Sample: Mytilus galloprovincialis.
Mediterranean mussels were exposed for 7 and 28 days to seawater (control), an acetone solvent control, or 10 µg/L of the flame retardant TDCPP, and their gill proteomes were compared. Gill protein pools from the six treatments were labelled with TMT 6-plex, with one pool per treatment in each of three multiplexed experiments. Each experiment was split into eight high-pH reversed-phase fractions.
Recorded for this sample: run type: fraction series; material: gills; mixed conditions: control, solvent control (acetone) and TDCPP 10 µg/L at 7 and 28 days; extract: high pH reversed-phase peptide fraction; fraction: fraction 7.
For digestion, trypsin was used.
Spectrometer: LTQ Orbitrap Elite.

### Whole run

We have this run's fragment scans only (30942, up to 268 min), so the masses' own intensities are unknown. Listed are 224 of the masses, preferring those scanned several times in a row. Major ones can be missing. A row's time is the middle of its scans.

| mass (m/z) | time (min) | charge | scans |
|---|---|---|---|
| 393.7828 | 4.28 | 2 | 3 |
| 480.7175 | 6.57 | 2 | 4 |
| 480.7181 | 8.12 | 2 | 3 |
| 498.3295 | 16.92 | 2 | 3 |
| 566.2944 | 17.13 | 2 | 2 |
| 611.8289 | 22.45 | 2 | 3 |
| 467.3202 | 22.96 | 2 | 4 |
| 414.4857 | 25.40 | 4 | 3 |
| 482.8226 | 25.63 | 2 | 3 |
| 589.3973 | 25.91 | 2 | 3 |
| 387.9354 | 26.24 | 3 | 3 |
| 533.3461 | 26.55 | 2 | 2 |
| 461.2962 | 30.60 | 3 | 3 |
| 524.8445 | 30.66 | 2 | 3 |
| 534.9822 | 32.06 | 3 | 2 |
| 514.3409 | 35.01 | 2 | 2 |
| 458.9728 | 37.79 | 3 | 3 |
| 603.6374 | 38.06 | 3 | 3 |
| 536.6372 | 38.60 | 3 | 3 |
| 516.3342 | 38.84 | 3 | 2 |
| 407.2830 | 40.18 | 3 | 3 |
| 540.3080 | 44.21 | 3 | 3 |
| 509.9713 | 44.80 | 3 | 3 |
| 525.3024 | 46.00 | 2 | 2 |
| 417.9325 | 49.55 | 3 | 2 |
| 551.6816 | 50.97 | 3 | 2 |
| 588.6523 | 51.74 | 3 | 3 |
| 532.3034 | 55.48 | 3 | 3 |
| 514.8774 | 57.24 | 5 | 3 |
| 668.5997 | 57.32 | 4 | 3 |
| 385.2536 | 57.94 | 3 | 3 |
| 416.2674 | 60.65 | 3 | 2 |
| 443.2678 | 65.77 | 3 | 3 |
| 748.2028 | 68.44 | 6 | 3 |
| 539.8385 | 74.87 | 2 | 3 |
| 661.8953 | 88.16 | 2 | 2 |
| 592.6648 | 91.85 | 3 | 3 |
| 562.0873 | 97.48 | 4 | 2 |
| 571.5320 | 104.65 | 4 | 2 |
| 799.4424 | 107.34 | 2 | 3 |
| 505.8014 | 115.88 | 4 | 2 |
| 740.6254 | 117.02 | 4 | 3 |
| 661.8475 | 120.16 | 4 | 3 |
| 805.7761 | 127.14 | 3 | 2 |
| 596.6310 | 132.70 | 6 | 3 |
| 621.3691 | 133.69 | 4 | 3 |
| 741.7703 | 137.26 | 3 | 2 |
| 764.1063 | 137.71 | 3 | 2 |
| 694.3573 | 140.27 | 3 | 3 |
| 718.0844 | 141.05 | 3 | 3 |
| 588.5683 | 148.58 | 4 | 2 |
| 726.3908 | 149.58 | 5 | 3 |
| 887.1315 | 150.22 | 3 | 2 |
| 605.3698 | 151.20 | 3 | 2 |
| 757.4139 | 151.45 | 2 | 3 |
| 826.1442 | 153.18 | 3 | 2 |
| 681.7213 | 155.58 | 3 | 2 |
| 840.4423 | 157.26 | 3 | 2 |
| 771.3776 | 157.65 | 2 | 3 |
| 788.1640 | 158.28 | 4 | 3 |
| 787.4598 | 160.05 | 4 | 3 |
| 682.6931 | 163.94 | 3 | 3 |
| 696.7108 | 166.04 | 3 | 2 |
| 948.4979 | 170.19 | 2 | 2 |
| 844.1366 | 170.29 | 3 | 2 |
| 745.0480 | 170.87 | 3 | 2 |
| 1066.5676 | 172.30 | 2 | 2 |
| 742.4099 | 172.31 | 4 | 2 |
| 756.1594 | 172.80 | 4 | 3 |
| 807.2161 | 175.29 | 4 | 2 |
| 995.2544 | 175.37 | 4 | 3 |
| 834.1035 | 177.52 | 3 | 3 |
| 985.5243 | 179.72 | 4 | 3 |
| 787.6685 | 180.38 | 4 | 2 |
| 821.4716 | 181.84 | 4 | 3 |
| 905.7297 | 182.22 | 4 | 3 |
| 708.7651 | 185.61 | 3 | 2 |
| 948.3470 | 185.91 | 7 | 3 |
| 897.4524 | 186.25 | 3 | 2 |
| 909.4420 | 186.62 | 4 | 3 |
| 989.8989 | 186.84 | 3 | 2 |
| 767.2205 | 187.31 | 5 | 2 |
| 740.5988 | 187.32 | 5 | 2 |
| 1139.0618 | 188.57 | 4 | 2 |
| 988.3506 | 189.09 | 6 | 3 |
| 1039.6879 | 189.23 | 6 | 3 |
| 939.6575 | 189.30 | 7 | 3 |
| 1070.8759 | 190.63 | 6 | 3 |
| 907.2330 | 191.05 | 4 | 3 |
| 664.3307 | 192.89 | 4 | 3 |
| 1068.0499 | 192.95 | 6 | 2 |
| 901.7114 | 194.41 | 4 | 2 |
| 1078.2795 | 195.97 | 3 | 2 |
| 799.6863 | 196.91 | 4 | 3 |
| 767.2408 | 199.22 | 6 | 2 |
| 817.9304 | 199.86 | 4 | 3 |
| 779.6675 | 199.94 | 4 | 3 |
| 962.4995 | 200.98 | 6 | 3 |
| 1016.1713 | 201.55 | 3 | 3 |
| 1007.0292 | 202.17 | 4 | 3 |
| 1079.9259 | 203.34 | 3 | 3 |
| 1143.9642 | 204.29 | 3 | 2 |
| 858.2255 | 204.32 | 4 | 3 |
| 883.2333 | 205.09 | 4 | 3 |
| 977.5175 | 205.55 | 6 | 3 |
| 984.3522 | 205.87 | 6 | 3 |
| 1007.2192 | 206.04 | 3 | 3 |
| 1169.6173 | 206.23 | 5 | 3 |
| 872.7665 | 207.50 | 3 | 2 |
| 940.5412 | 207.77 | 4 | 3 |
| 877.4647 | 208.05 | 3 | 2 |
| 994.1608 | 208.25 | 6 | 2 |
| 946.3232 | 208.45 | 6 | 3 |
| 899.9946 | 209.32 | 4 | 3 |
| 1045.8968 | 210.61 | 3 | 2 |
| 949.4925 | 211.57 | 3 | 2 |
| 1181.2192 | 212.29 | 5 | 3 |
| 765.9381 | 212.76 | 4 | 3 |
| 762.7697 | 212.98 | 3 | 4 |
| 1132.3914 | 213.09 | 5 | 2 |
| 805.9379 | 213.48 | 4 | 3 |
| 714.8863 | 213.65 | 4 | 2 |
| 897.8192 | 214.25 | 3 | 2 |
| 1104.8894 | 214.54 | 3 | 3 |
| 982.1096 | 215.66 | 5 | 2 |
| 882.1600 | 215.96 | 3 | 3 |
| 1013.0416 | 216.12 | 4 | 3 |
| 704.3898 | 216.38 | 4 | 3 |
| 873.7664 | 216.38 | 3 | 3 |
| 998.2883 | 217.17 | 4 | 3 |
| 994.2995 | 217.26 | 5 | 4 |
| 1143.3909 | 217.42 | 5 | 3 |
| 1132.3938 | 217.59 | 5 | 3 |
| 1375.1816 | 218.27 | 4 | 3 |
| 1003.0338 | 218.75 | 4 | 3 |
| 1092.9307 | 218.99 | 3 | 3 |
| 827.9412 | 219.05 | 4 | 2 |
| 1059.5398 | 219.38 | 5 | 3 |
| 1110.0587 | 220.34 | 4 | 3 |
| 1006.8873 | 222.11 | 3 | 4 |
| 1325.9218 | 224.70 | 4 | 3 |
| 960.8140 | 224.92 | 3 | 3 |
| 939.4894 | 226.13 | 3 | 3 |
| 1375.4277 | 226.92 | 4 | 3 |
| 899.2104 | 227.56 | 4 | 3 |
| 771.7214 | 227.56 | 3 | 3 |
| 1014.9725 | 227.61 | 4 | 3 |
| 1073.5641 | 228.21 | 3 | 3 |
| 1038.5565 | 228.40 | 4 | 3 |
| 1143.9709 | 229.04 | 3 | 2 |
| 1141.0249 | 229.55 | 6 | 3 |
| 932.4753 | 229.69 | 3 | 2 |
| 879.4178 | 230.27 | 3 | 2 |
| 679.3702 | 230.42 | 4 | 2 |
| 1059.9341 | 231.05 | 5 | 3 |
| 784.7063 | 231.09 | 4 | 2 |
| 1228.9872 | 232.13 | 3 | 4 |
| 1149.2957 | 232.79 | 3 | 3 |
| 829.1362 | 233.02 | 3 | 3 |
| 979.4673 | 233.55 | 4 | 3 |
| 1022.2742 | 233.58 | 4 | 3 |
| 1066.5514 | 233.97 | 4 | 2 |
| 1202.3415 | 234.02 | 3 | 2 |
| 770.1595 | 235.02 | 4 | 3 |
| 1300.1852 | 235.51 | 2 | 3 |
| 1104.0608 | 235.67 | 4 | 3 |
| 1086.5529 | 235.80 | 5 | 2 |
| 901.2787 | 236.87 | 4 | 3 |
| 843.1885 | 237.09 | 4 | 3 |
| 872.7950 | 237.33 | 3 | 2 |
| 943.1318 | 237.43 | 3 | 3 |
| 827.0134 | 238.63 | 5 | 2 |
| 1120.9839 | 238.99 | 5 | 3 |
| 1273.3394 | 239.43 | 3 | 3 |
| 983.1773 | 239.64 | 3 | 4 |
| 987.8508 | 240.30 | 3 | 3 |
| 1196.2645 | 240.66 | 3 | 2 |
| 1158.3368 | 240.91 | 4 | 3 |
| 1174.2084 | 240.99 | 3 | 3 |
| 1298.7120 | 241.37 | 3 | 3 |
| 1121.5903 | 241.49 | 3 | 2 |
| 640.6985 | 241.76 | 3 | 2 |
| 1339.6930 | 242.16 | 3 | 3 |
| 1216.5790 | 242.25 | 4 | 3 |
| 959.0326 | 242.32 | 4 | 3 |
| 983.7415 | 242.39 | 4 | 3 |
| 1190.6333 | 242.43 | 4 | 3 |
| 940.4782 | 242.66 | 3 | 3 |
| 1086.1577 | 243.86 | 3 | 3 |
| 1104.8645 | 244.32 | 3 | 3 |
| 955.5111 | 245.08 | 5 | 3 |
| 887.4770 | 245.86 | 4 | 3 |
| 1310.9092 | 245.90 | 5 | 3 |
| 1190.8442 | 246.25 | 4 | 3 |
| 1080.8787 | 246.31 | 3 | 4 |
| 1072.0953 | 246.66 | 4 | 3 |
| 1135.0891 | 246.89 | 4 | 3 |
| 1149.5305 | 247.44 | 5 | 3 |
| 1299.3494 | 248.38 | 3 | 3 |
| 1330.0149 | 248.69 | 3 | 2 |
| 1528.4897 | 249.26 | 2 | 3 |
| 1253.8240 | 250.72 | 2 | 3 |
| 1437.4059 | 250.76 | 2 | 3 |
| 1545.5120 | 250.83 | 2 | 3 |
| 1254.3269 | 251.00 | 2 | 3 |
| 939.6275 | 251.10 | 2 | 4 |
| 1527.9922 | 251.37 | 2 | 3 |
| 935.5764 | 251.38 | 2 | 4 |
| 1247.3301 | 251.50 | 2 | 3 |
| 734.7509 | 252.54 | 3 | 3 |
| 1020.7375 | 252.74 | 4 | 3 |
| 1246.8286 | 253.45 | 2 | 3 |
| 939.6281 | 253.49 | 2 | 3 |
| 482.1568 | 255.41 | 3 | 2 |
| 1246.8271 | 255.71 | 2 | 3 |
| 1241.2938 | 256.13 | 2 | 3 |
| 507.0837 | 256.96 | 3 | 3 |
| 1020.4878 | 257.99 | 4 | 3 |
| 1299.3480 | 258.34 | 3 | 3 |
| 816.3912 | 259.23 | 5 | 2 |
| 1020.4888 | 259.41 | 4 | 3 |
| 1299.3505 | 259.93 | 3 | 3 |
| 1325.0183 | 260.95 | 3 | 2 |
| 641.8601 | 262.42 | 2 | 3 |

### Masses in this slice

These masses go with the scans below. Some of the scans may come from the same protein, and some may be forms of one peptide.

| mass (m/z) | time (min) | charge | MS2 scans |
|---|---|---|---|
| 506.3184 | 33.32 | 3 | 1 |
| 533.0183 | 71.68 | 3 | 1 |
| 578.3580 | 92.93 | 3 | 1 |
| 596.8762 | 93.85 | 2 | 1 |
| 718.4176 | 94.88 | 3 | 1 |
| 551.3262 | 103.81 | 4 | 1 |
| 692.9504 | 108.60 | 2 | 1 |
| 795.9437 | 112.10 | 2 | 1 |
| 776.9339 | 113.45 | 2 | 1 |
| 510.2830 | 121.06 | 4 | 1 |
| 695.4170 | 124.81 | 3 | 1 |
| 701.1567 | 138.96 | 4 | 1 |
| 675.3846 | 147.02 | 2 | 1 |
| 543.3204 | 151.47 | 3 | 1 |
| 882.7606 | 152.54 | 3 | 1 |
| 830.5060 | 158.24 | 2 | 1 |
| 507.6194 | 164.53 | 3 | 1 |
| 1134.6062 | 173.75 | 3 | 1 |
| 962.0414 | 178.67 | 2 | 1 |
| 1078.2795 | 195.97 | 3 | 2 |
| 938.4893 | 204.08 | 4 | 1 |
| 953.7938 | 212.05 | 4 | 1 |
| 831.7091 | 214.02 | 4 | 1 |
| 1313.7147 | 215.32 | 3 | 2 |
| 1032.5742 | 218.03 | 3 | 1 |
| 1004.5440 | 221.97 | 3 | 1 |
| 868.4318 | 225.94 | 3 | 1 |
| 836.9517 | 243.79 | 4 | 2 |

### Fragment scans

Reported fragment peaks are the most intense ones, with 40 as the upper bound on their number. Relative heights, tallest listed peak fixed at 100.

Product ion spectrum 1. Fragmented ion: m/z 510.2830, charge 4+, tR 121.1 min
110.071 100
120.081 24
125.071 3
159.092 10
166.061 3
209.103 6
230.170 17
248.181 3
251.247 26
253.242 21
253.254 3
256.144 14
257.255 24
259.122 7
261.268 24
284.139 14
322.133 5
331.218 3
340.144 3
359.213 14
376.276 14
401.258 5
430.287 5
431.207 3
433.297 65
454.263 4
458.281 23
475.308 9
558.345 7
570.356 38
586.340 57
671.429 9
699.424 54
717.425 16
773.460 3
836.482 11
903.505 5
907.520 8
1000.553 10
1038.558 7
Fragment assignments:
y(1) +K(tmt)	376.276
y(2) +G	433.297
y(3) +H	570.356
y(4) +F	717.425
y(5) +W	903.505
y(6) +P	1000.553
b(1) +(tmt)-E	359.213
b(2) +V	458.281
b(3) +Q	586.340
b(4) +L	699.424
b(5) +H	836.482
b(6) +A	907.520
b(6)++	454.263
b(7) +M	1038.558
a(1)	331.218
a(2)	430.287
a(3)	558.345
a(4)	671.429
int. HA	209.103
int. PW-CO	256.144
int. PW	284.139
int. HAM	340.144
int. PWF	431.207
imm. H	110.071
imm. F	120.081
imm. W	159.092
intact tag	230.170
Call: (tmt)-EVQLHAMPWFHGK(tmt) (confidence 0.99)
Source protein: Tyrosine-protein kinase (MGAL_10B051733, A0A8B6C3T8)

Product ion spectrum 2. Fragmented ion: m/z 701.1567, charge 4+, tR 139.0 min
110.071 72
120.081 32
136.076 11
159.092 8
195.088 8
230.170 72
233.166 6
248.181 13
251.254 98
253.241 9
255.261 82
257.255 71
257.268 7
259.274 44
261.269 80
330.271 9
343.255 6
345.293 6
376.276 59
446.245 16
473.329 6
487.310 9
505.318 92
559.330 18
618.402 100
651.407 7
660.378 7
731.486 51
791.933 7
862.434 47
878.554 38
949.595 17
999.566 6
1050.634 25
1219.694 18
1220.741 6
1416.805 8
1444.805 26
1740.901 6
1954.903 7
Fragment assignments:
y(1) +K(tmt)	376.276
y(2) +E	505.318
y(3) +I	618.402
y(4) +L	731.486
y(5) +F	878.554
y(6) +A	949.595
y(7) +T	1050.634
y(9) +GI	1220.741
b(2) +(tmt)-TD	446.245
b(3) +I	559.330
b(4) +T	660.378
b(6) +SD	862.434
b(7) +K(tmt)	1219.694
b(9) +PQ	1444.805
y(2)-H2O	487.310
a(9)	1416.805
int. HG	195.088
imm. H	110.071
imm. F	120.081
intact tag	230.170
Call: (tmt)-TDITSDK(tmt)PQHGITAFLIEK(tmt) (confidence 0.99)
Source protein: Isovaleryl-CoA dehydrogenase, mitochondrial (MGAL_10B069098, A0A8B6BRE1)

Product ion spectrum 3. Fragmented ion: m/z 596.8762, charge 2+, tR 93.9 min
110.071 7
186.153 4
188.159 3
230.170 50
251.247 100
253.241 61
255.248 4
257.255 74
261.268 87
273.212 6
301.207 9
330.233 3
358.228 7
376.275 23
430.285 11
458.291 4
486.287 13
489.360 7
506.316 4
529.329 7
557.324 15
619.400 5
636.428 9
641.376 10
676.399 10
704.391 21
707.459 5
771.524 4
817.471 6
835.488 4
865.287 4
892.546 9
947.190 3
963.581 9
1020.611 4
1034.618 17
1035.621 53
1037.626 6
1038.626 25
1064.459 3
Fragment assignments:
y(1) +K(tmt)	376.275
y(2) +L	489.360
y(3) +F	636.428
y(4) +A	707.459
y(6) +GQ	892.546
b(1) +(tmt)-A	301.207
b(2) +G	358.228
b(3) +Q	486.287
b(4) +A	557.324
b(5) +F	704.391
b(6) +L	817.471
y(3)-NH3	619.400
a(1)	273.212
a(2)	330.233
a(3)	458.291
a(4)	529.329
a(5)	676.399
intact tag	230.170
Call: (tmt)-AGQAFLK(tmt) (confidence 0.99)
Source protein: Tyrosine-protein kinase (MGAL_10B051733, A0A8B6C3T8)

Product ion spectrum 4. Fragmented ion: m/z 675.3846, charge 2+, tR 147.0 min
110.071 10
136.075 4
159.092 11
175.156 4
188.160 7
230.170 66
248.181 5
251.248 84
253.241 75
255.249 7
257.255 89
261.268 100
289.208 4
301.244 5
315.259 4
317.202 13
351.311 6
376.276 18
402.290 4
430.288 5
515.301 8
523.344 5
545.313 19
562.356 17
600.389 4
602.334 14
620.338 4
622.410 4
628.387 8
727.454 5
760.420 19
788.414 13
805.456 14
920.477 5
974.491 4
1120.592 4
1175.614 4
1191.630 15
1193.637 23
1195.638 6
Fragment assignments:
y(1) +K(tmt)	376.276
y(2) +W	562.356
y(4) +GW	805.456
y(5) +D	920.477
b(1) +(tmt)-S	317.202
b(2) +I	430.288
b(3) +D	545.313
b(4) +G	602.334
b(5) +W	788.414
b(6) +W	974.491
a(1)	289.208
a(2)	402.290
a(5)	760.420
imm. W	159.092
intact tag	230.170
Call: (tmt)-SIDGWWK(tmt) (confidence 0.99)
Source protein: NCK adaptor protein 2 (MGAL_10B053519, A0A8B6DK55)

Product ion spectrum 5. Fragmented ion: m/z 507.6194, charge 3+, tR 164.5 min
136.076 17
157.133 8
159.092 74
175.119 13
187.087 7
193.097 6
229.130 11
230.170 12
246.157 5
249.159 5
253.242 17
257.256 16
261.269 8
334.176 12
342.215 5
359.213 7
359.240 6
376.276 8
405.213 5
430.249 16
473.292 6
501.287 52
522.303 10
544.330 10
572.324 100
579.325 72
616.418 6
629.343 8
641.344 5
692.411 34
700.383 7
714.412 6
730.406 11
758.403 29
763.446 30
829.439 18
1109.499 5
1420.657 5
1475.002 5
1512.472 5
Fragment assignments:
y(1) +R	175.119
y(2) +A	246.157
y(3) +I	359.240
y(4) +Y	522.303
y(5) +G	579.325
y(6) +L	692.411
y(7) +A	763.446
b(1) +(tmt)-E	359.213
b(2) +A	430.249
b(3) +A	501.287
b(4) +A	572.324
b(5) +W	758.403
b(6) +A	829.439
y(2)-NH3	229.130
y(3)-NH3	342.215
a(3)	473.292
a(4)	544.330
a(5)	730.406
int. LGY	334.176
int. ALGY	405.213
imm. Y	136.076
imm. W	159.092
intact tag	230.170
Call: (tmt)-EAAAWALGYIAR (confidence 0.99)
Source protein: Sperm-associated antigen 6 (MGAL_10B072896, A0A8B6GL71)

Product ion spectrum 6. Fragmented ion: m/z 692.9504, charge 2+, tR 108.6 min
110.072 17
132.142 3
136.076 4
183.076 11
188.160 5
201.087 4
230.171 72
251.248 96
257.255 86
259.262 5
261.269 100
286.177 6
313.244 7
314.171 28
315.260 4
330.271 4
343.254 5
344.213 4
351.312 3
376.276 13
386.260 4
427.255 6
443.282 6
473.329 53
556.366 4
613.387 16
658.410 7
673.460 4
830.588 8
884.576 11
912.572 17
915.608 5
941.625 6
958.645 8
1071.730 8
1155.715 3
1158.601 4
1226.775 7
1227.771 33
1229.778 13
Fragment assignments:
y(1) +K(tmt)	376.276
y(2) +P	473.329
y(3) +K(tmt)	830.588
y(4) +Q	958.645
y(5) +L	1071.730
b(2) +(ac)-SA	201.087
b(3) +L	314.171
b(4) +L	427.255
b(6) +QK(tmt)	912.572
y(4)-NH3	941.625
b(2)-H2O	183.076
a(3)	286.177
a(6)	884.576
intact tag	230.171
Call: (ac)-SALLQK(tmt)PK(tmt) (confidence 0.99)
Source protein: Small nuclear ribonucleoprotein Sm D2 (MGAL_10B054381, A0A8B6F648)

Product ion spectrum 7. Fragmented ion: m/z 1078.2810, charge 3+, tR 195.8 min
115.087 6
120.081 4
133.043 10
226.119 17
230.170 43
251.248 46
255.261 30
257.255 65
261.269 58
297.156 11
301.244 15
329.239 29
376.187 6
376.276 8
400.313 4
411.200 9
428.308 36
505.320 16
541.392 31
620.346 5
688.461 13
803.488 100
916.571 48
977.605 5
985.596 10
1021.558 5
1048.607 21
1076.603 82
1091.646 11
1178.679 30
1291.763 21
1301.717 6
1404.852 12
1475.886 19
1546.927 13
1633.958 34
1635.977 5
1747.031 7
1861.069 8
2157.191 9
Fragment assignments:
y(1) +K(tmt)	376.276
y(2) +E	505.320
y(3) +D	620.346
y(4) +K(tmt)	977.605
y(5) +N	1091.646
y(6) +S	1178.679
y(7) +L	1291.763
y(8) +L	1404.852
y(9) +A	1475.886
y(10) +A	1546.927
y(11) +S	1633.958
y(12) +I	1747.031
y(13) +N	1861.069
b(1) +(tmt)-V	329.239
b(2) +V	428.308
b(3) +I	541.392
b(4) +F	688.461
b(5) +D	803.488
b(6) +L	916.571
b(7) +C(cam)	1076.603
b(9) +PQ	1301.717
a(1)	301.244
a(2)	400.313
a(7)	1048.607
int. PQ	226.119
int. PQA	297.156
int. IFD	376.187
int. PQAN	411.200
imm. F	120.081
imm. C(cam)	133.043
intact tag	230.170
Call: (tmt)-VVIFDLC(cam)PQANISAALLSNK(tmt)DEK(tmt) (confidence 0.99)
Source protein: AAA domain-containing protein (MGAL_10B041690, A0A8B6DIC5)

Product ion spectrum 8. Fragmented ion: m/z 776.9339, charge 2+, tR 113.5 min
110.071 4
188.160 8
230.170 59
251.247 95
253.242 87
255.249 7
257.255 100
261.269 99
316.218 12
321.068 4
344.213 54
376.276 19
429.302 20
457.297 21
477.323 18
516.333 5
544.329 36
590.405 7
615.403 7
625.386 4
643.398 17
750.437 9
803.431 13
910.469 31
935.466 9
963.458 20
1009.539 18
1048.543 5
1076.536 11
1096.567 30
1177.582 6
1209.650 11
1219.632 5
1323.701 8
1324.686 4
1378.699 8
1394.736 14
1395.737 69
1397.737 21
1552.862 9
Fragment assignments:
y(1) +K(tmt)	376.276
y(2) +T	477.323
y(3) +L	590.405
y(4) +C(cam)	750.437
y(5) +C(cam)	910.469
y(6) +V	1009.539
y(7) +S	1096.567
y(8) +I	1209.650
b(1) +(tmt)-N	344.213
b(2) +I	457.297
b(3) +S	544.329
b(4) +V	643.398
b(5) +C(cam)	803.431
b(6) +C(cam)	963.458
b(7) +L	1076.536
b(8) +T	1177.582
b(4)-H2O	625.386
a(1)	316.218
a(2)	429.302
a(3)	516.333
a(4)	615.403
a(6)	935.466
a(7)	1048.543
precursor	1552.862
intact tag	230.170
Call: (tmt)-NISVC(cam)C(cam)LTK(tmt) (confidence 0.99)
Source protein: Lethal(2) giant larvae protein (MGAL_10B029402, A0A8B6C278)

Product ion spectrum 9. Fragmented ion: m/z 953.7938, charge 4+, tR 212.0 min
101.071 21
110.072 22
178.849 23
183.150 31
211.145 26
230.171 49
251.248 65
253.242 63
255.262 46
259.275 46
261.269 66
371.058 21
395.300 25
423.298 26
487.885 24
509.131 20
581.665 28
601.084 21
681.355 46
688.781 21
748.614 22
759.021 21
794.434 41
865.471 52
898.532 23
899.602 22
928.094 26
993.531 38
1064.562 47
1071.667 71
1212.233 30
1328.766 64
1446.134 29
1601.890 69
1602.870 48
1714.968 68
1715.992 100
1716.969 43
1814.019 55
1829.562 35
Fragment assignments:
y(5)++	423.298
y(7) +PE	1071.667
y(9) +QE	1328.766
y(11) +C(cam)I	1601.890
y(12) +L	1714.968
y(13) +V	1814.019
b(4)	681.355
b(5) +L	794.434
b(6) +A	865.471
b(7) +Q	993.531
b(8) +A	1064.562
y(13)-H2O++	898.532
imm. Q	101.071
imm. H	110.072
intact tag	230.171
Call: (tmt)-HNAELAQAVVDAGAVPLLVLC(cam)IQEPELSLK(tmt)R (confidence 0.90)
Source protein: Sperm-associated antigen 6 (MGAL_10B072896, A0A8B6GL71)

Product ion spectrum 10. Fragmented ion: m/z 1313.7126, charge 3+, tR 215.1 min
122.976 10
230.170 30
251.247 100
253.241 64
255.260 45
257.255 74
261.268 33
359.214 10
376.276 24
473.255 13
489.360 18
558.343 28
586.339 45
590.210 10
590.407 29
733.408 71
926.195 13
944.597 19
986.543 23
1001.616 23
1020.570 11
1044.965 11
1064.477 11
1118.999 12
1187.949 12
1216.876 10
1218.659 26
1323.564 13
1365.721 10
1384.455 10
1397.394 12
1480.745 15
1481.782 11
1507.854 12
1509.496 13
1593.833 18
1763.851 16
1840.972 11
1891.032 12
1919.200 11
Fragment assignments:
y(1) +K(tmt)	376.276
y(2) +I	489.360
y(3) +T	590.407
y(7)	944.597
y(8) +G	1001.616
y(10) +GC(cam)	1218.659
y(11) +F	1365.721
y(12) +D	1480.745
y(13) +L	1593.833
b(1) +(tmt)-E	359.214
b(2) +N	473.255
b(3) +L	586.339
b(4) +F	733.408
b(7) +PVG	986.543
a(3)	558.343
intact tag	230.170
Call: (tmt)-ENLFPVGYK(tmt)EPDAITNVLDFGC(cam)GPGSLTIK(tmt) (confidence 0.90)
Source protein: Methyltransferase domain-containing protein (MGAL_10B077778, A0A8B6DHM6)

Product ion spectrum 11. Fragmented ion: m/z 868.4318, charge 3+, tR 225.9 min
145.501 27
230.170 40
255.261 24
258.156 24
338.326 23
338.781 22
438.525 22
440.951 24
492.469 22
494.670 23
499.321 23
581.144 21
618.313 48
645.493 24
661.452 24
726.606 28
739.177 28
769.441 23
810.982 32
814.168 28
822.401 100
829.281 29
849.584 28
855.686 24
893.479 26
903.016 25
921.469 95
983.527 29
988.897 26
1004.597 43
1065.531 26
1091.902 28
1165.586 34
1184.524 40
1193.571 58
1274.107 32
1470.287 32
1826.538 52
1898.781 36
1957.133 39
Fragment assignments:
y(11)	1184.524
b(3) +(tmt)-IC(cam)D	618.313
b(5) +FG	822.401
b(6) +V	921.469
b(8) +SG	1065.531
b(9) +Q	1193.571
y(2)-H2O	258.156
a(6)	893.479
a(9)	1165.586
intact tag	230.170
Call: (tmt)-IC(cam)DFGVSGQLIDSMANSFVGTR (confidence 0.90)
Source protein: mitogen-activated protein kinase kinase (MGAL_10B007939, A0A8B6CWY2)

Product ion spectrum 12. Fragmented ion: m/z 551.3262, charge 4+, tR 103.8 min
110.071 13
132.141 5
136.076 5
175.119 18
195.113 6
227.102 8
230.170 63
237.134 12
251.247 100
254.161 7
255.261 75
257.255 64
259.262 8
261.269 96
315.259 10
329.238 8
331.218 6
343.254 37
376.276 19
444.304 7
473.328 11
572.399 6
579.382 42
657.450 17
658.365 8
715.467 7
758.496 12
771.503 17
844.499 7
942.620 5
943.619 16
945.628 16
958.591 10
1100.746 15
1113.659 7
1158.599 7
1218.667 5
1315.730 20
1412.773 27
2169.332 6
Fragment assignments:
y(1) +R	175.119
y(6)	958.591
y(8) +EM	1218.667
y(9) +P	1315.730
y(9)++	658.365
y(10) +P	1412.773
b(1) +(tmt)-L	343.254
b(8)	1113.659
y(4)-NH3	715.467
y(5)-NH3	844.499
b(3)-NH3	579.382
a(1)	315.259
intact tag	230.170
Call: (tmt)-LPRPPPPEMPESLK(tmt)R (confidence 0.99)
Source protein: Solute carrier family 25 (Mitochondrial phosphate transporter), member 3 (MGAL_10B006256, A0A8B6FIW7)

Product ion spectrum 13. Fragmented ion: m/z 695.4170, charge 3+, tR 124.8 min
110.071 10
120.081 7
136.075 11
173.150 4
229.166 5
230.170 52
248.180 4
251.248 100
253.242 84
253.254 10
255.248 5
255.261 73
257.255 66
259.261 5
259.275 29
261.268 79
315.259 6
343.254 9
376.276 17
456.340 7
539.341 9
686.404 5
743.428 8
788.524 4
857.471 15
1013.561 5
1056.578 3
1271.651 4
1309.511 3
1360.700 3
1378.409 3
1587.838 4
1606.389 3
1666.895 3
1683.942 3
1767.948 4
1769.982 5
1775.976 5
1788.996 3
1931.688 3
Fragment assignments:
y(1) +K(tmt)	376.276
y(2) +Y	539.341
y(3) +F	686.404
y(4) +G	743.428
y(5) +N	857.471
y(7) +GV	1013.561
y(9) +EE	1271.651
b(1) +(tmt)-I	343.254
b(2) +L	456.340
a(1)	315.259
imm. F	120.081
imm. Y	136.075
intact tag	230.170
Call: (tmt)-ILK(tmt)EEGVNGFYK(tmt) (confidence 0.99)
Source protein: Solute carrier family 25 (Mitochondrial phosphate transporter), member 3 (MGAL_10B006256, A0A8B6FIW7)

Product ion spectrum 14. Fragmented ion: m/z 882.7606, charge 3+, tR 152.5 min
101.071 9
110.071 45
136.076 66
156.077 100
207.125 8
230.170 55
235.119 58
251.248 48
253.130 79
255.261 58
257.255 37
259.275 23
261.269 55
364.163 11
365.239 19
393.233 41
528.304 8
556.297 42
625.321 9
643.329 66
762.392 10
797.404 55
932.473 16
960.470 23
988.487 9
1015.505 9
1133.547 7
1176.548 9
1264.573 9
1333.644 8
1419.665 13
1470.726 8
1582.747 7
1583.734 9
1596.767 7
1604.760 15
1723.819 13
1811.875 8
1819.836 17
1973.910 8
Fragment assignments:
y(1) +H	156.077
y(2) +P	253.130
y(12)	1470.726
b(1) +(tmt)-Y	393.233
b(2) +Y	556.297
b(3) +S	643.329
b(5) +PG	797.404
b(6) +Y	960.470
b(8) +SE	1176.548
b(12)	1604.760
b(17)++	1133.547
y(2)-H2O	235.119
y(3)-NH3	364.163
y(13)-NH3	1582.747
b(3)-H2O	625.321
a(1)	365.239
a(2)	528.304
a(6)	932.473
imm. Q	101.071
imm. H	110.071
imm. Y	136.076
intact tag	230.170
Call: (tmt)-YYSPGYSESLLDRVDQYQPH (confidence 0.99)
Source protein: Sperm-associated antigen 6 (MGAL_10B072896, A0A8B6GL71)

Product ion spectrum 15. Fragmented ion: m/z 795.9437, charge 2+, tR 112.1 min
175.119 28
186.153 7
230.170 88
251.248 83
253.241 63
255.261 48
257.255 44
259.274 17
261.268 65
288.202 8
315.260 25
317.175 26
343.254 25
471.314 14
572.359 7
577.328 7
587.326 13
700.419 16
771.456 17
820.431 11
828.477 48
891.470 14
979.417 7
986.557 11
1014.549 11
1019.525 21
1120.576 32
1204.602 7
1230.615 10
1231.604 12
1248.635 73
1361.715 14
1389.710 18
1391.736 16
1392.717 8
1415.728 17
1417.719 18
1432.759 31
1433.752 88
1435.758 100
Fragment assignments:
y(1) +R	175.119
y(2) +L	288.202
y(5) +STT	577.328
y(7) +GW	820.431
y(8) +A	891.470
y(9) +Q	1019.525
y(10) +T	1120.576
y(11) +Q	1248.635
b(1) +(tmt)-I	343.254
b(2) +Q	471.314
b(3) +T	572.359
b(4) +Q	700.419
b(5) +A	771.456
b(6) +G	828.477
b(7) +W	1014.549
y(11)-H2O	1230.615
y(11)-NH3	1231.604
a(1)	315.260
a(7)	986.557
intact tag	230.170
Call: (tmt)-IQTQAGWSTTLR (confidence 0.99)
Source protein: Solute carrier family 25 (Mitochondrial phosphate transporter), member 3 (MGAL_10B006256, A0A8B6FIW7)

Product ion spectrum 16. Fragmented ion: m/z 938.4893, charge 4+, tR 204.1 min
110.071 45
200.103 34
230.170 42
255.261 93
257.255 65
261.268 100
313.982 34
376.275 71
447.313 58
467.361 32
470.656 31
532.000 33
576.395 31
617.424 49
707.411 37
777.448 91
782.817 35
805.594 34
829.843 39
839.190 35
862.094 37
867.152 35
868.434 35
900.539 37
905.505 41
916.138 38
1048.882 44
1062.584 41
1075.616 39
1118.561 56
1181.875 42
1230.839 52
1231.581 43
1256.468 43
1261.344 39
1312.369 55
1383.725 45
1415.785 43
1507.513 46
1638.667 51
Fragment assignments:
y(1) +K(tmt)	376.275
y(2) +A	447.313
y(5) +AQM	777.448
y(6) +Q	905.505
y(8) +GI	1075.616
b(6)	868.434
b(9) +FES	1231.581
imm. H	110.071
intact tag	230.170
Call: (tmt)-GYGFVDFESHQAAEVAVQALQAQGIQAQMAK(tmt) (confidence 0.90)
Source protein: RRM domain-containing protein (MGAL_10B046523, A0A8B6ELI7)

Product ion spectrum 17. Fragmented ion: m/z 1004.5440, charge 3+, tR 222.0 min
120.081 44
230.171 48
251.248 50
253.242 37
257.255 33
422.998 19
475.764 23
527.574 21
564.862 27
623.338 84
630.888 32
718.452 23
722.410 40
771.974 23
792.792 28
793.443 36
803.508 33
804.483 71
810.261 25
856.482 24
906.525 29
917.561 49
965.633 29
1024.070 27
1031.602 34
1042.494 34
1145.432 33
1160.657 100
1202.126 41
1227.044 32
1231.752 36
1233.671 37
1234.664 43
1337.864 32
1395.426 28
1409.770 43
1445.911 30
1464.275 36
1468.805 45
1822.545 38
Fragment assignments:
y(3) +SC(cam)K(tmt)	623.338
y(4) +V	722.410
y(5) +A	793.443
y(6) +L	906.525
y(9) +PTE	1233.671
b(6)	804.483
b(7) +L	917.561
b(8) +N	1031.602
b(9) +E	1160.657
imm. F	120.081
intact tag	230.171
y(9) M+1	1234.664
Call: (tmt)-LGLFGSLNEFTSPVSPTELAVSC(cam)K(tmt) (confidence 0.90)
Source protein: Methyltransferase domain-containing protein (MGAL_10B077778, A0A8B6DHM6)

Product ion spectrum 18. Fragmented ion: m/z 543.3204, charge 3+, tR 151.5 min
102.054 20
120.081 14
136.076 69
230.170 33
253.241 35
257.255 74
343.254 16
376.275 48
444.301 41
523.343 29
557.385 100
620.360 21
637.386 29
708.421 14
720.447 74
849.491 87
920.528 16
Fragment assignments: nothing assigned
Call: no reliable match

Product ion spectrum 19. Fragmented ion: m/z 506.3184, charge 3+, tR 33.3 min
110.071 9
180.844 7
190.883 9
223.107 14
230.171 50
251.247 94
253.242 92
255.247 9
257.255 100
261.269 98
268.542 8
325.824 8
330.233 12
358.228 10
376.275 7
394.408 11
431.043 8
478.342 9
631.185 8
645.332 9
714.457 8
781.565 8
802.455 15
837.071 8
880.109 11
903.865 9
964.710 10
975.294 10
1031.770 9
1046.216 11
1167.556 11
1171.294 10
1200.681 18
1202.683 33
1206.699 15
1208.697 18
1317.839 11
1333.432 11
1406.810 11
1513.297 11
Fragment assignments: nothing assigned
Call: none found

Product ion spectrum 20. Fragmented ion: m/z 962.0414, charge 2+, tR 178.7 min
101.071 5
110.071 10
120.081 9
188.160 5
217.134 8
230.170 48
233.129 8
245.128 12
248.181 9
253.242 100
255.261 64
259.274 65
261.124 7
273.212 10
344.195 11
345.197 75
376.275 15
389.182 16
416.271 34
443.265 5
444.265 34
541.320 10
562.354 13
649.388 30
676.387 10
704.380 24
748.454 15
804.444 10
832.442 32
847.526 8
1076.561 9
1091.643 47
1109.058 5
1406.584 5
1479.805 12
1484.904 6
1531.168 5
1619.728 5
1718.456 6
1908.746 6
Fragment assignments:
y(1) +K(tmt)	376.275
y(2) +W	562.354
y(3) +S	649.388
y(4) +V	748.454
y(5) +V	847.526
y(7) +PF	1091.643
y(10) +PYQ	1479.805
b(1) +(tmt)-D	345.197
b(2) +V	444.265
b(3) +P	541.320
b(4) +Y	704.380
b(5) +Q	832.442
b(7) +PF	1076.561
a(2)	416.271
a(4)	676.387
a(5)	804.444
int. PF-CO	217.134
int. PY-CO	233.129
int. PF	245.128
int. PY	261.124
int. PFV	344.195
int. PYQ	389.182
int. PFVV	443.265
imm. Q	101.071
imm. F	120.081
intact tag	230.170
Call: (tmt)-DVPYQPFVVSWK(tmt) (confidence 0.99)
Source protein: Secreted protein (MGAL_10B009658, A0A8B6EPU2)

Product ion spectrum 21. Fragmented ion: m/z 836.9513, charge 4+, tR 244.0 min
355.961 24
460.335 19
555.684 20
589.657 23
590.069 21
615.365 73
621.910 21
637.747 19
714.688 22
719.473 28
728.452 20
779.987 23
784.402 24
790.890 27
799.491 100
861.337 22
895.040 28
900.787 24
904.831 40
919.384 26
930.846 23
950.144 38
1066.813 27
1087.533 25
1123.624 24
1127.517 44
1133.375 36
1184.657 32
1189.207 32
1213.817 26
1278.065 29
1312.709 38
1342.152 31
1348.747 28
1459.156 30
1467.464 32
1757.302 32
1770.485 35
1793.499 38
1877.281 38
Fragment assignments:
y(12)	1184.657
y(13) +Q	1312.709
b(4)	615.365
b(5) +L	728.452
b(6) +A	799.491
Call: (tmt)-GVTQLAIALSEEPEDHIQAAAAWALGQIGR (confidence 0.60)
Source protein: Sperm-associated antigen 6 (MGAL_10B072896, A0A8B6GL71), if the peptide is right

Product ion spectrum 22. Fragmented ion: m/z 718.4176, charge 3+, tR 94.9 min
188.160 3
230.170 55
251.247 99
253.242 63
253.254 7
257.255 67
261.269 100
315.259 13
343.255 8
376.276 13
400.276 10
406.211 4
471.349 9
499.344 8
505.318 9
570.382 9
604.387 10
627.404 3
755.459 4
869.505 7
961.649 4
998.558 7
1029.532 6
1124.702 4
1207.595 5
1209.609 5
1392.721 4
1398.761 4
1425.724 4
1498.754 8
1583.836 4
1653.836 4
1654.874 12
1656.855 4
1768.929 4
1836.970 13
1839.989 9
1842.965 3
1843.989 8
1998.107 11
Fragment assignments:
y(1) +K(tmt)	376.276
y(2) +E	505.318
y(3) +V	604.387
y(4) +K(tmt)	961.649
y(5) +Y	1124.702
b(1) +(tmt)-I	343.255
b(2) +G	400.276
b(3) +V	499.344
b(4) +A	570.382
b(5) +G	627.404
b(6) +Q	755.459
b(7) +N	869.505
b(8) +C(cam)	1029.532
a(1)	315.259
a(3)	471.349
intact tag	230.170
Call: (tmt)-IGVAGQNC(cam)YK(tmt)VEK(tmt) (confidence 0.99)
Source protein: Triosephosphate isomerase (MGAL_10B024853, A0A8B6BTY3)

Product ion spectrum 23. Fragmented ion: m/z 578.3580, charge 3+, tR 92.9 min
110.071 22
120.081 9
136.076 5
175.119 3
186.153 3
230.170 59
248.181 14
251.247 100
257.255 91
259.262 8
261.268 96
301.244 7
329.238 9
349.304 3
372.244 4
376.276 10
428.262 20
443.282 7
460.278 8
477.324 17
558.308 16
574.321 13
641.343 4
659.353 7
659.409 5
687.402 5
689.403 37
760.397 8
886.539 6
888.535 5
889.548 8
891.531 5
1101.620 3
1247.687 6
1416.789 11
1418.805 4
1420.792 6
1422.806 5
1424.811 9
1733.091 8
Fragment assignments:
y(1) +K(tmt)	376.276
y(2) +T	477.324
y(4) +PD	689.403
b(1) +(tmt)-V	329.238
b(2) +M	460.278
b(3) +N	574.321
b(4) +I	687.402
a(1)	301.244
a(4)	659.409
intact tag	230.170
Call: (tmt)-VMNIK(tmt)PDTK(tmt) (confidence 0.99)
Source protein: mitogen-activated protein kinase kinase (MGAL_10B007939, A0A8B6CWY2)

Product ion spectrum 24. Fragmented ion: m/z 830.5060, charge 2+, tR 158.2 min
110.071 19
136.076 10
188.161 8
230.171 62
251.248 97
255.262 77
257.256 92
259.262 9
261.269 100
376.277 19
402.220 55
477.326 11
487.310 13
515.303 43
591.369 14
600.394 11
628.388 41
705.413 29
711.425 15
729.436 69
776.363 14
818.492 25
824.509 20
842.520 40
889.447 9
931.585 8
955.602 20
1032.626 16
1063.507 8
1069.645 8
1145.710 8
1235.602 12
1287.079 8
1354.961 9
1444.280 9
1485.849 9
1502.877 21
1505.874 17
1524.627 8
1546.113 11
Fragment assignments:
y(1) +K(tmt)	376.277
y(2) +T	477.326
y(3) +N	591.369
y(4) +N	705.413
y(5) +I	818.492
y(6) +I	931.585
y(7) +T	1032.626
y(8) +I	1145.710
b(2) +(tmt)-GD	402.220
b(3) +L	515.303
b(4) +I	628.388
b(5) +T	729.436
b(6) +I	842.520
b(7) +I	955.602
b(8) +N	1069.645
b(5)-H2O	711.425
b(6)-H2O	824.509
a(3)	487.310
a(4)	600.394
intact tag	230.171
Call: (tmt)-GDLITIINNTK(tmt) (confidence 0.99)
Source protein: Tyrosine-protein kinase (MGAL_10B051733, A0A8B6C3T8)

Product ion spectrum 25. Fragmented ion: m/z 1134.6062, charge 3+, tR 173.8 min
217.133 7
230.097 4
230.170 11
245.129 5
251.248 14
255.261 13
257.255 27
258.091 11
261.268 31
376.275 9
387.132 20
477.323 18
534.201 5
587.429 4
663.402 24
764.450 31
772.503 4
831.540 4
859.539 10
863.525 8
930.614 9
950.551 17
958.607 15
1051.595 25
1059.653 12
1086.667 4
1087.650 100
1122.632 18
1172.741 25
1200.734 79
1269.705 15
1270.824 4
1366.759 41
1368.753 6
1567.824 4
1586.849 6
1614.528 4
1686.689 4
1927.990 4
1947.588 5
Fragment assignments:
y(1) +K(tmt)	376.275
y(2) +T	477.323
y(3) +W	663.402
y(4) +T	764.450
y(5) +V	863.525
y(6) +S	950.551
y(7) +T	1051.595
y(8) +A	1122.632
y(9) +F	1269.705
y(10) +P	1366.759
y(12) +SN	1567.824
b(1) +(tmt)-K(tmt)	587.429
b(3) +GQ	772.503
b(4) +S	859.539
b(5) +V	958.607
b(6) +E	1087.650
b(7) +I	1200.734
b(10) +PC(cam)E	1586.849
a(4)	831.540
a(5)	930.614
a(6)	1059.653
a(7)	1172.741
int. PF-CO	217.133
int. PC(cam)-CO	230.097
int. PF	245.129
int. PC(cam)	258.091
int. PC(cam)E	387.132
int. PC(cam)EF	534.201
intact tag	230.170
Call: (tmt)-K(tmt)GQSVEIPC(cam)EFTSNPFATSVTWTK(tmt) (confidence 0.75)

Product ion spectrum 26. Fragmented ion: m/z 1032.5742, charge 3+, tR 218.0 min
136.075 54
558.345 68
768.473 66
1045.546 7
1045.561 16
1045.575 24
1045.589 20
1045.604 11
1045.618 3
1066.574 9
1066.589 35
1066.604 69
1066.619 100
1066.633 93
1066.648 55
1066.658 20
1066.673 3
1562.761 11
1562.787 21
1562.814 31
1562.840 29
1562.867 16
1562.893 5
Fragment assignments:
y(10)	1066.619
y(14)	1562.840
b(3) +(tmt)-TIN	558.345
b(5) +PL	768.473
b(7) +YN	1045.589
imm. Y	136.075
Call: (tmt)-TINPLYNYILVPFHDPDIGPVIVTR (confidence 0.60)
Source protein: Hemicentin (MGAL_10B014666, A0A8B6H3R2), if the peptide is right

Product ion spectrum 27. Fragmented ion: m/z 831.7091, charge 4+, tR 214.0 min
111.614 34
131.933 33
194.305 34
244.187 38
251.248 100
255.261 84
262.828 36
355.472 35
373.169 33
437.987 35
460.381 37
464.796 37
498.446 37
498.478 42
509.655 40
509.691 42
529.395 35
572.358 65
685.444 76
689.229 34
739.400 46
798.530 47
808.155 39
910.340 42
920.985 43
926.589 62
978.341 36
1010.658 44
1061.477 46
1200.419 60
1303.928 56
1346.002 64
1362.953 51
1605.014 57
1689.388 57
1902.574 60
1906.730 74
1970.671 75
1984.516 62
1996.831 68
Fragment assignments:
y(12)++	920.985
b(4)	572.358
b(5) +L	685.444
b(6) +L	798.530
b(7) +Q	926.589
Call: (tmt)-LASALLQLAANTSSVSEC(cam)FK(tmt)EDGPK(tmt) (confidence 0.60)
Source protein: Methyltransferase domain-containing protein (MGAL_10B077778, A0A8B6DHM6), if the peptide is right

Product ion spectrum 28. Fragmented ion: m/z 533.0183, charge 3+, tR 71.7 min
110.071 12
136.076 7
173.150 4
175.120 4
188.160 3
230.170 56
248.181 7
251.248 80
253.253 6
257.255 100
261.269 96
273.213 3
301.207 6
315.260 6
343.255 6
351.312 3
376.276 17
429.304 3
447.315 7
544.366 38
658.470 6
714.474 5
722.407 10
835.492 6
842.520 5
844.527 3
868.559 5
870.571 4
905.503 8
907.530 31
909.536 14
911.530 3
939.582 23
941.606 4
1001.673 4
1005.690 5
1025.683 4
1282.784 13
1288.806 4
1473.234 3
Fragment assignments:
y(1) +K(tmt)	376.276
y(2) +A	447.315
y(3) +P	544.366
y(5) +GL	714.474
y(6) +Q	842.520
y(7) +P	939.582
b(1) +(tmt)-A	301.207
b(2) +K(tmt)	658.470
y(2)-H2O	429.304
a(1)	273.213
intact tag	230.170
Call: (tmt)-AK(tmt)PQGLPAK(tmt) (confidence 0.99)
Source protein: Allograft inflammatory factor 1 (MGAL_10B047657, A0A8B6C981)

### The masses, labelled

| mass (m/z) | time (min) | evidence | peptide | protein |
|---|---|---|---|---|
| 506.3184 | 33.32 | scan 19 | unknown | - |
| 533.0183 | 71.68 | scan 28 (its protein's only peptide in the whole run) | (tmt)-AK(tmt)PQGLPAK(tmt) | Allograft inflammatory factor 1 (A0A8B6C981) (rests on one peptide) |
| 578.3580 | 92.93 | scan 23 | (tmt)-VMNIK(tmt)PDTK(tmt) | mitogen-activated protein kinase kinase (A0A8B6CWY2) |
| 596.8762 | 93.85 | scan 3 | (tmt)-AGQAFLK(tmt) | Tyrosine-protein kinase (A0A8B6C3T8) |
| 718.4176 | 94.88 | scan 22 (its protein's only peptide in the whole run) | (tmt)-IGVAGQNC(cam)YK(tmt)VEK(tmt) | Triosephosphate isomerase (A0A8B6BTY3) (rests on one peptide) |
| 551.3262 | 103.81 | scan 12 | (tmt)-LPRPPPPEMPESLK(tmt)R | Solute carrier family 25 (Mitochondrial phosphate transporter), member 3 (A0A8B6FIW7) |
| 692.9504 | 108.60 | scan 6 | (ac)-SALLQK(tmt)PK(tmt) | Small nuclear ribonucleoprotein Sm D2 (A0A8B6F648) |
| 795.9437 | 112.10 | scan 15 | (tmt)-IQTQAGWSTTLR | Solute carrier family 25 (Mitochondrial phosphate transporter), member 3 (A0A8B6FIW7) |
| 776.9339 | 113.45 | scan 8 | (tmt)-NISVC(cam)C(cam)LTK(tmt) | Lethal(2) giant larvae protein (A0A8B6C278) |
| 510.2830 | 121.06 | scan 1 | (tmt)-EVQLHAMPWFHGK(tmt) | Tyrosine-protein kinase (A0A8B6C3T8) |
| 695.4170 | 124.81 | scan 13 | (tmt)-ILK(tmt)EEGVNGFYK(tmt) | Solute carrier family 25 (Mitochondrial phosphate transporter), member 3 (A0A8B6FIW7) |
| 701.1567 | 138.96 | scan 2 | (tmt)-TDITSDK(tmt)PQHGITAFLIEK(tmt) | Isovaleryl-CoA dehydrogenase, mitochondrial (A0A8B6BRE1) |
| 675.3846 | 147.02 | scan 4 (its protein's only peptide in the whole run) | (tmt)-SIDGWWK(tmt) | NCK adaptor protein 2 (A0A8B6DK55) (rests on one peptide) |
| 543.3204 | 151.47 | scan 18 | unknown | - |
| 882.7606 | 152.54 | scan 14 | (tmt)-YYSPGYSESLLDRVDQYQPH | Sperm-associated antigen 6 (A0A8B6GL71) |
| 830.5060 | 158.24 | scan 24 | (tmt)-GDLITIINNTK(tmt) | Tyrosine-protein kinase (A0A8B6C3T8) |
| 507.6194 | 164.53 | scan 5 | (tmt)-EAAAWALGYIAR | Sperm-associated antigen 6 (A0A8B6GL71) |
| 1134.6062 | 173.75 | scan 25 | (tmt)-K(tmt)GQSVEIPC(cam)EFTSNPFATSVTWTK(tmt) (uncertain) | - |
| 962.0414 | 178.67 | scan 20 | (tmt)-DVPYQPFVVSWK(tmt) | Secreted protein (A0A8B6EPU2) |
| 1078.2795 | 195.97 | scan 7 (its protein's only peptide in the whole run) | (tmt)-VVIFDLC(cam)PQANISAALLSNK(tmt)DEK(tmt) | AAA domain-containing protein (A0A8B6DIC5) (rests on one peptide) |
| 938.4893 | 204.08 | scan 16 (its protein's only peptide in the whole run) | (tmt)-GYGFVDFESHQAAEVAVQALQAQGIQAQMAK(tmt) | RRM domain-containing protein (A0A8B6ELI7) (rests on one peptide) |
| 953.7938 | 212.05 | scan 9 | (tmt)-HNAELAQAVVDAGAVPLLVLC(cam)IQEPELSLK(tmt)R | Sperm-associated antigen 6 (A0A8B6GL71) |
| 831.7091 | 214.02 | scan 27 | (tmt)-LASALLQLAANTSSVSEC(cam)FK(tmt)EDGPK(tmt) (uncertain) | Methyltransferase domain-containing protein (A0A8B6DHM6), if the peptide is right |
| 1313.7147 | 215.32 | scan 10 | (tmt)-ENLFPVGYK(tmt)EPDAITNVLDFGC(cam)GPGSLTIK(tmt) | Methyltransferase domain-containing protein (A0A8B6DHM6) |
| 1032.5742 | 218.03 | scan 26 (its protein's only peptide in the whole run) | (tmt)-TINPLYNYILVPFHDPDIGPVIVTR (uncertain) | Hemicentin (A0A8B6H3R2), if the peptide is right (rests on one peptide) |
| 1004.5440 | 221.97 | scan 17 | (tmt)-LGLFGSLNEFTSPVSPTELAVSC(cam)K(tmt) | Methyltransferase domain-containing protein (A0A8B6DHM6) |
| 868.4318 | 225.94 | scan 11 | (tmt)-IC(cam)DFGVSGQLIDSMANSFVGTR | mitogen-activated protein kinase kinase (A0A8B6CWY2) |
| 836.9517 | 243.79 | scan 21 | (tmt)-GVTQLAIALSEEPEDHIQAAAAWALGQIGR (uncertain) | Sperm-associated antigen 6 (A0A8B6GL71), if the peptide is right |

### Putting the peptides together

- Scans 1, 3 and 24: 3 peptides of Tyrosine-protein kinase (MGAL_10B051733, A0A8B6C3T8). These scans cover residues 38-48, 75-87 and 234-240 of its 451 residues.
- Scans 5, 9 and 14: 3 peptides of Sperm-associated antigen 6 (MGAL_10B072896, A0A8B6GL71). These scans cover residues 143-185 and 488-507 of its 507 residues. Scan 21 may belong here too.
- Scans 10 and 17: 2 peptides of Methyltransferase domain-containing protein (MGAL_10B077778, A0A8B6DHM6). These scans cover residues 44-67 and 161-190 of its 353 residues. Scan 27 may belong here too.
- Scans 11 and 23: 2 peptides of mitogen-activated protein kinase kinase (MGAL_10B007939, A0A8B6CWY2). These scans cover residues 225-246 and 404-412 of its 414 residues.
- Scans 12, 13 and 15: 3 peptides of Solute carrier family 25 (Mitochondrial phosphate transporter), member 3 (MGAL_10B006256, A0A8B6FIW7). These scans cover residues 216-227, 233-244 and 368-382 of its 386 residues.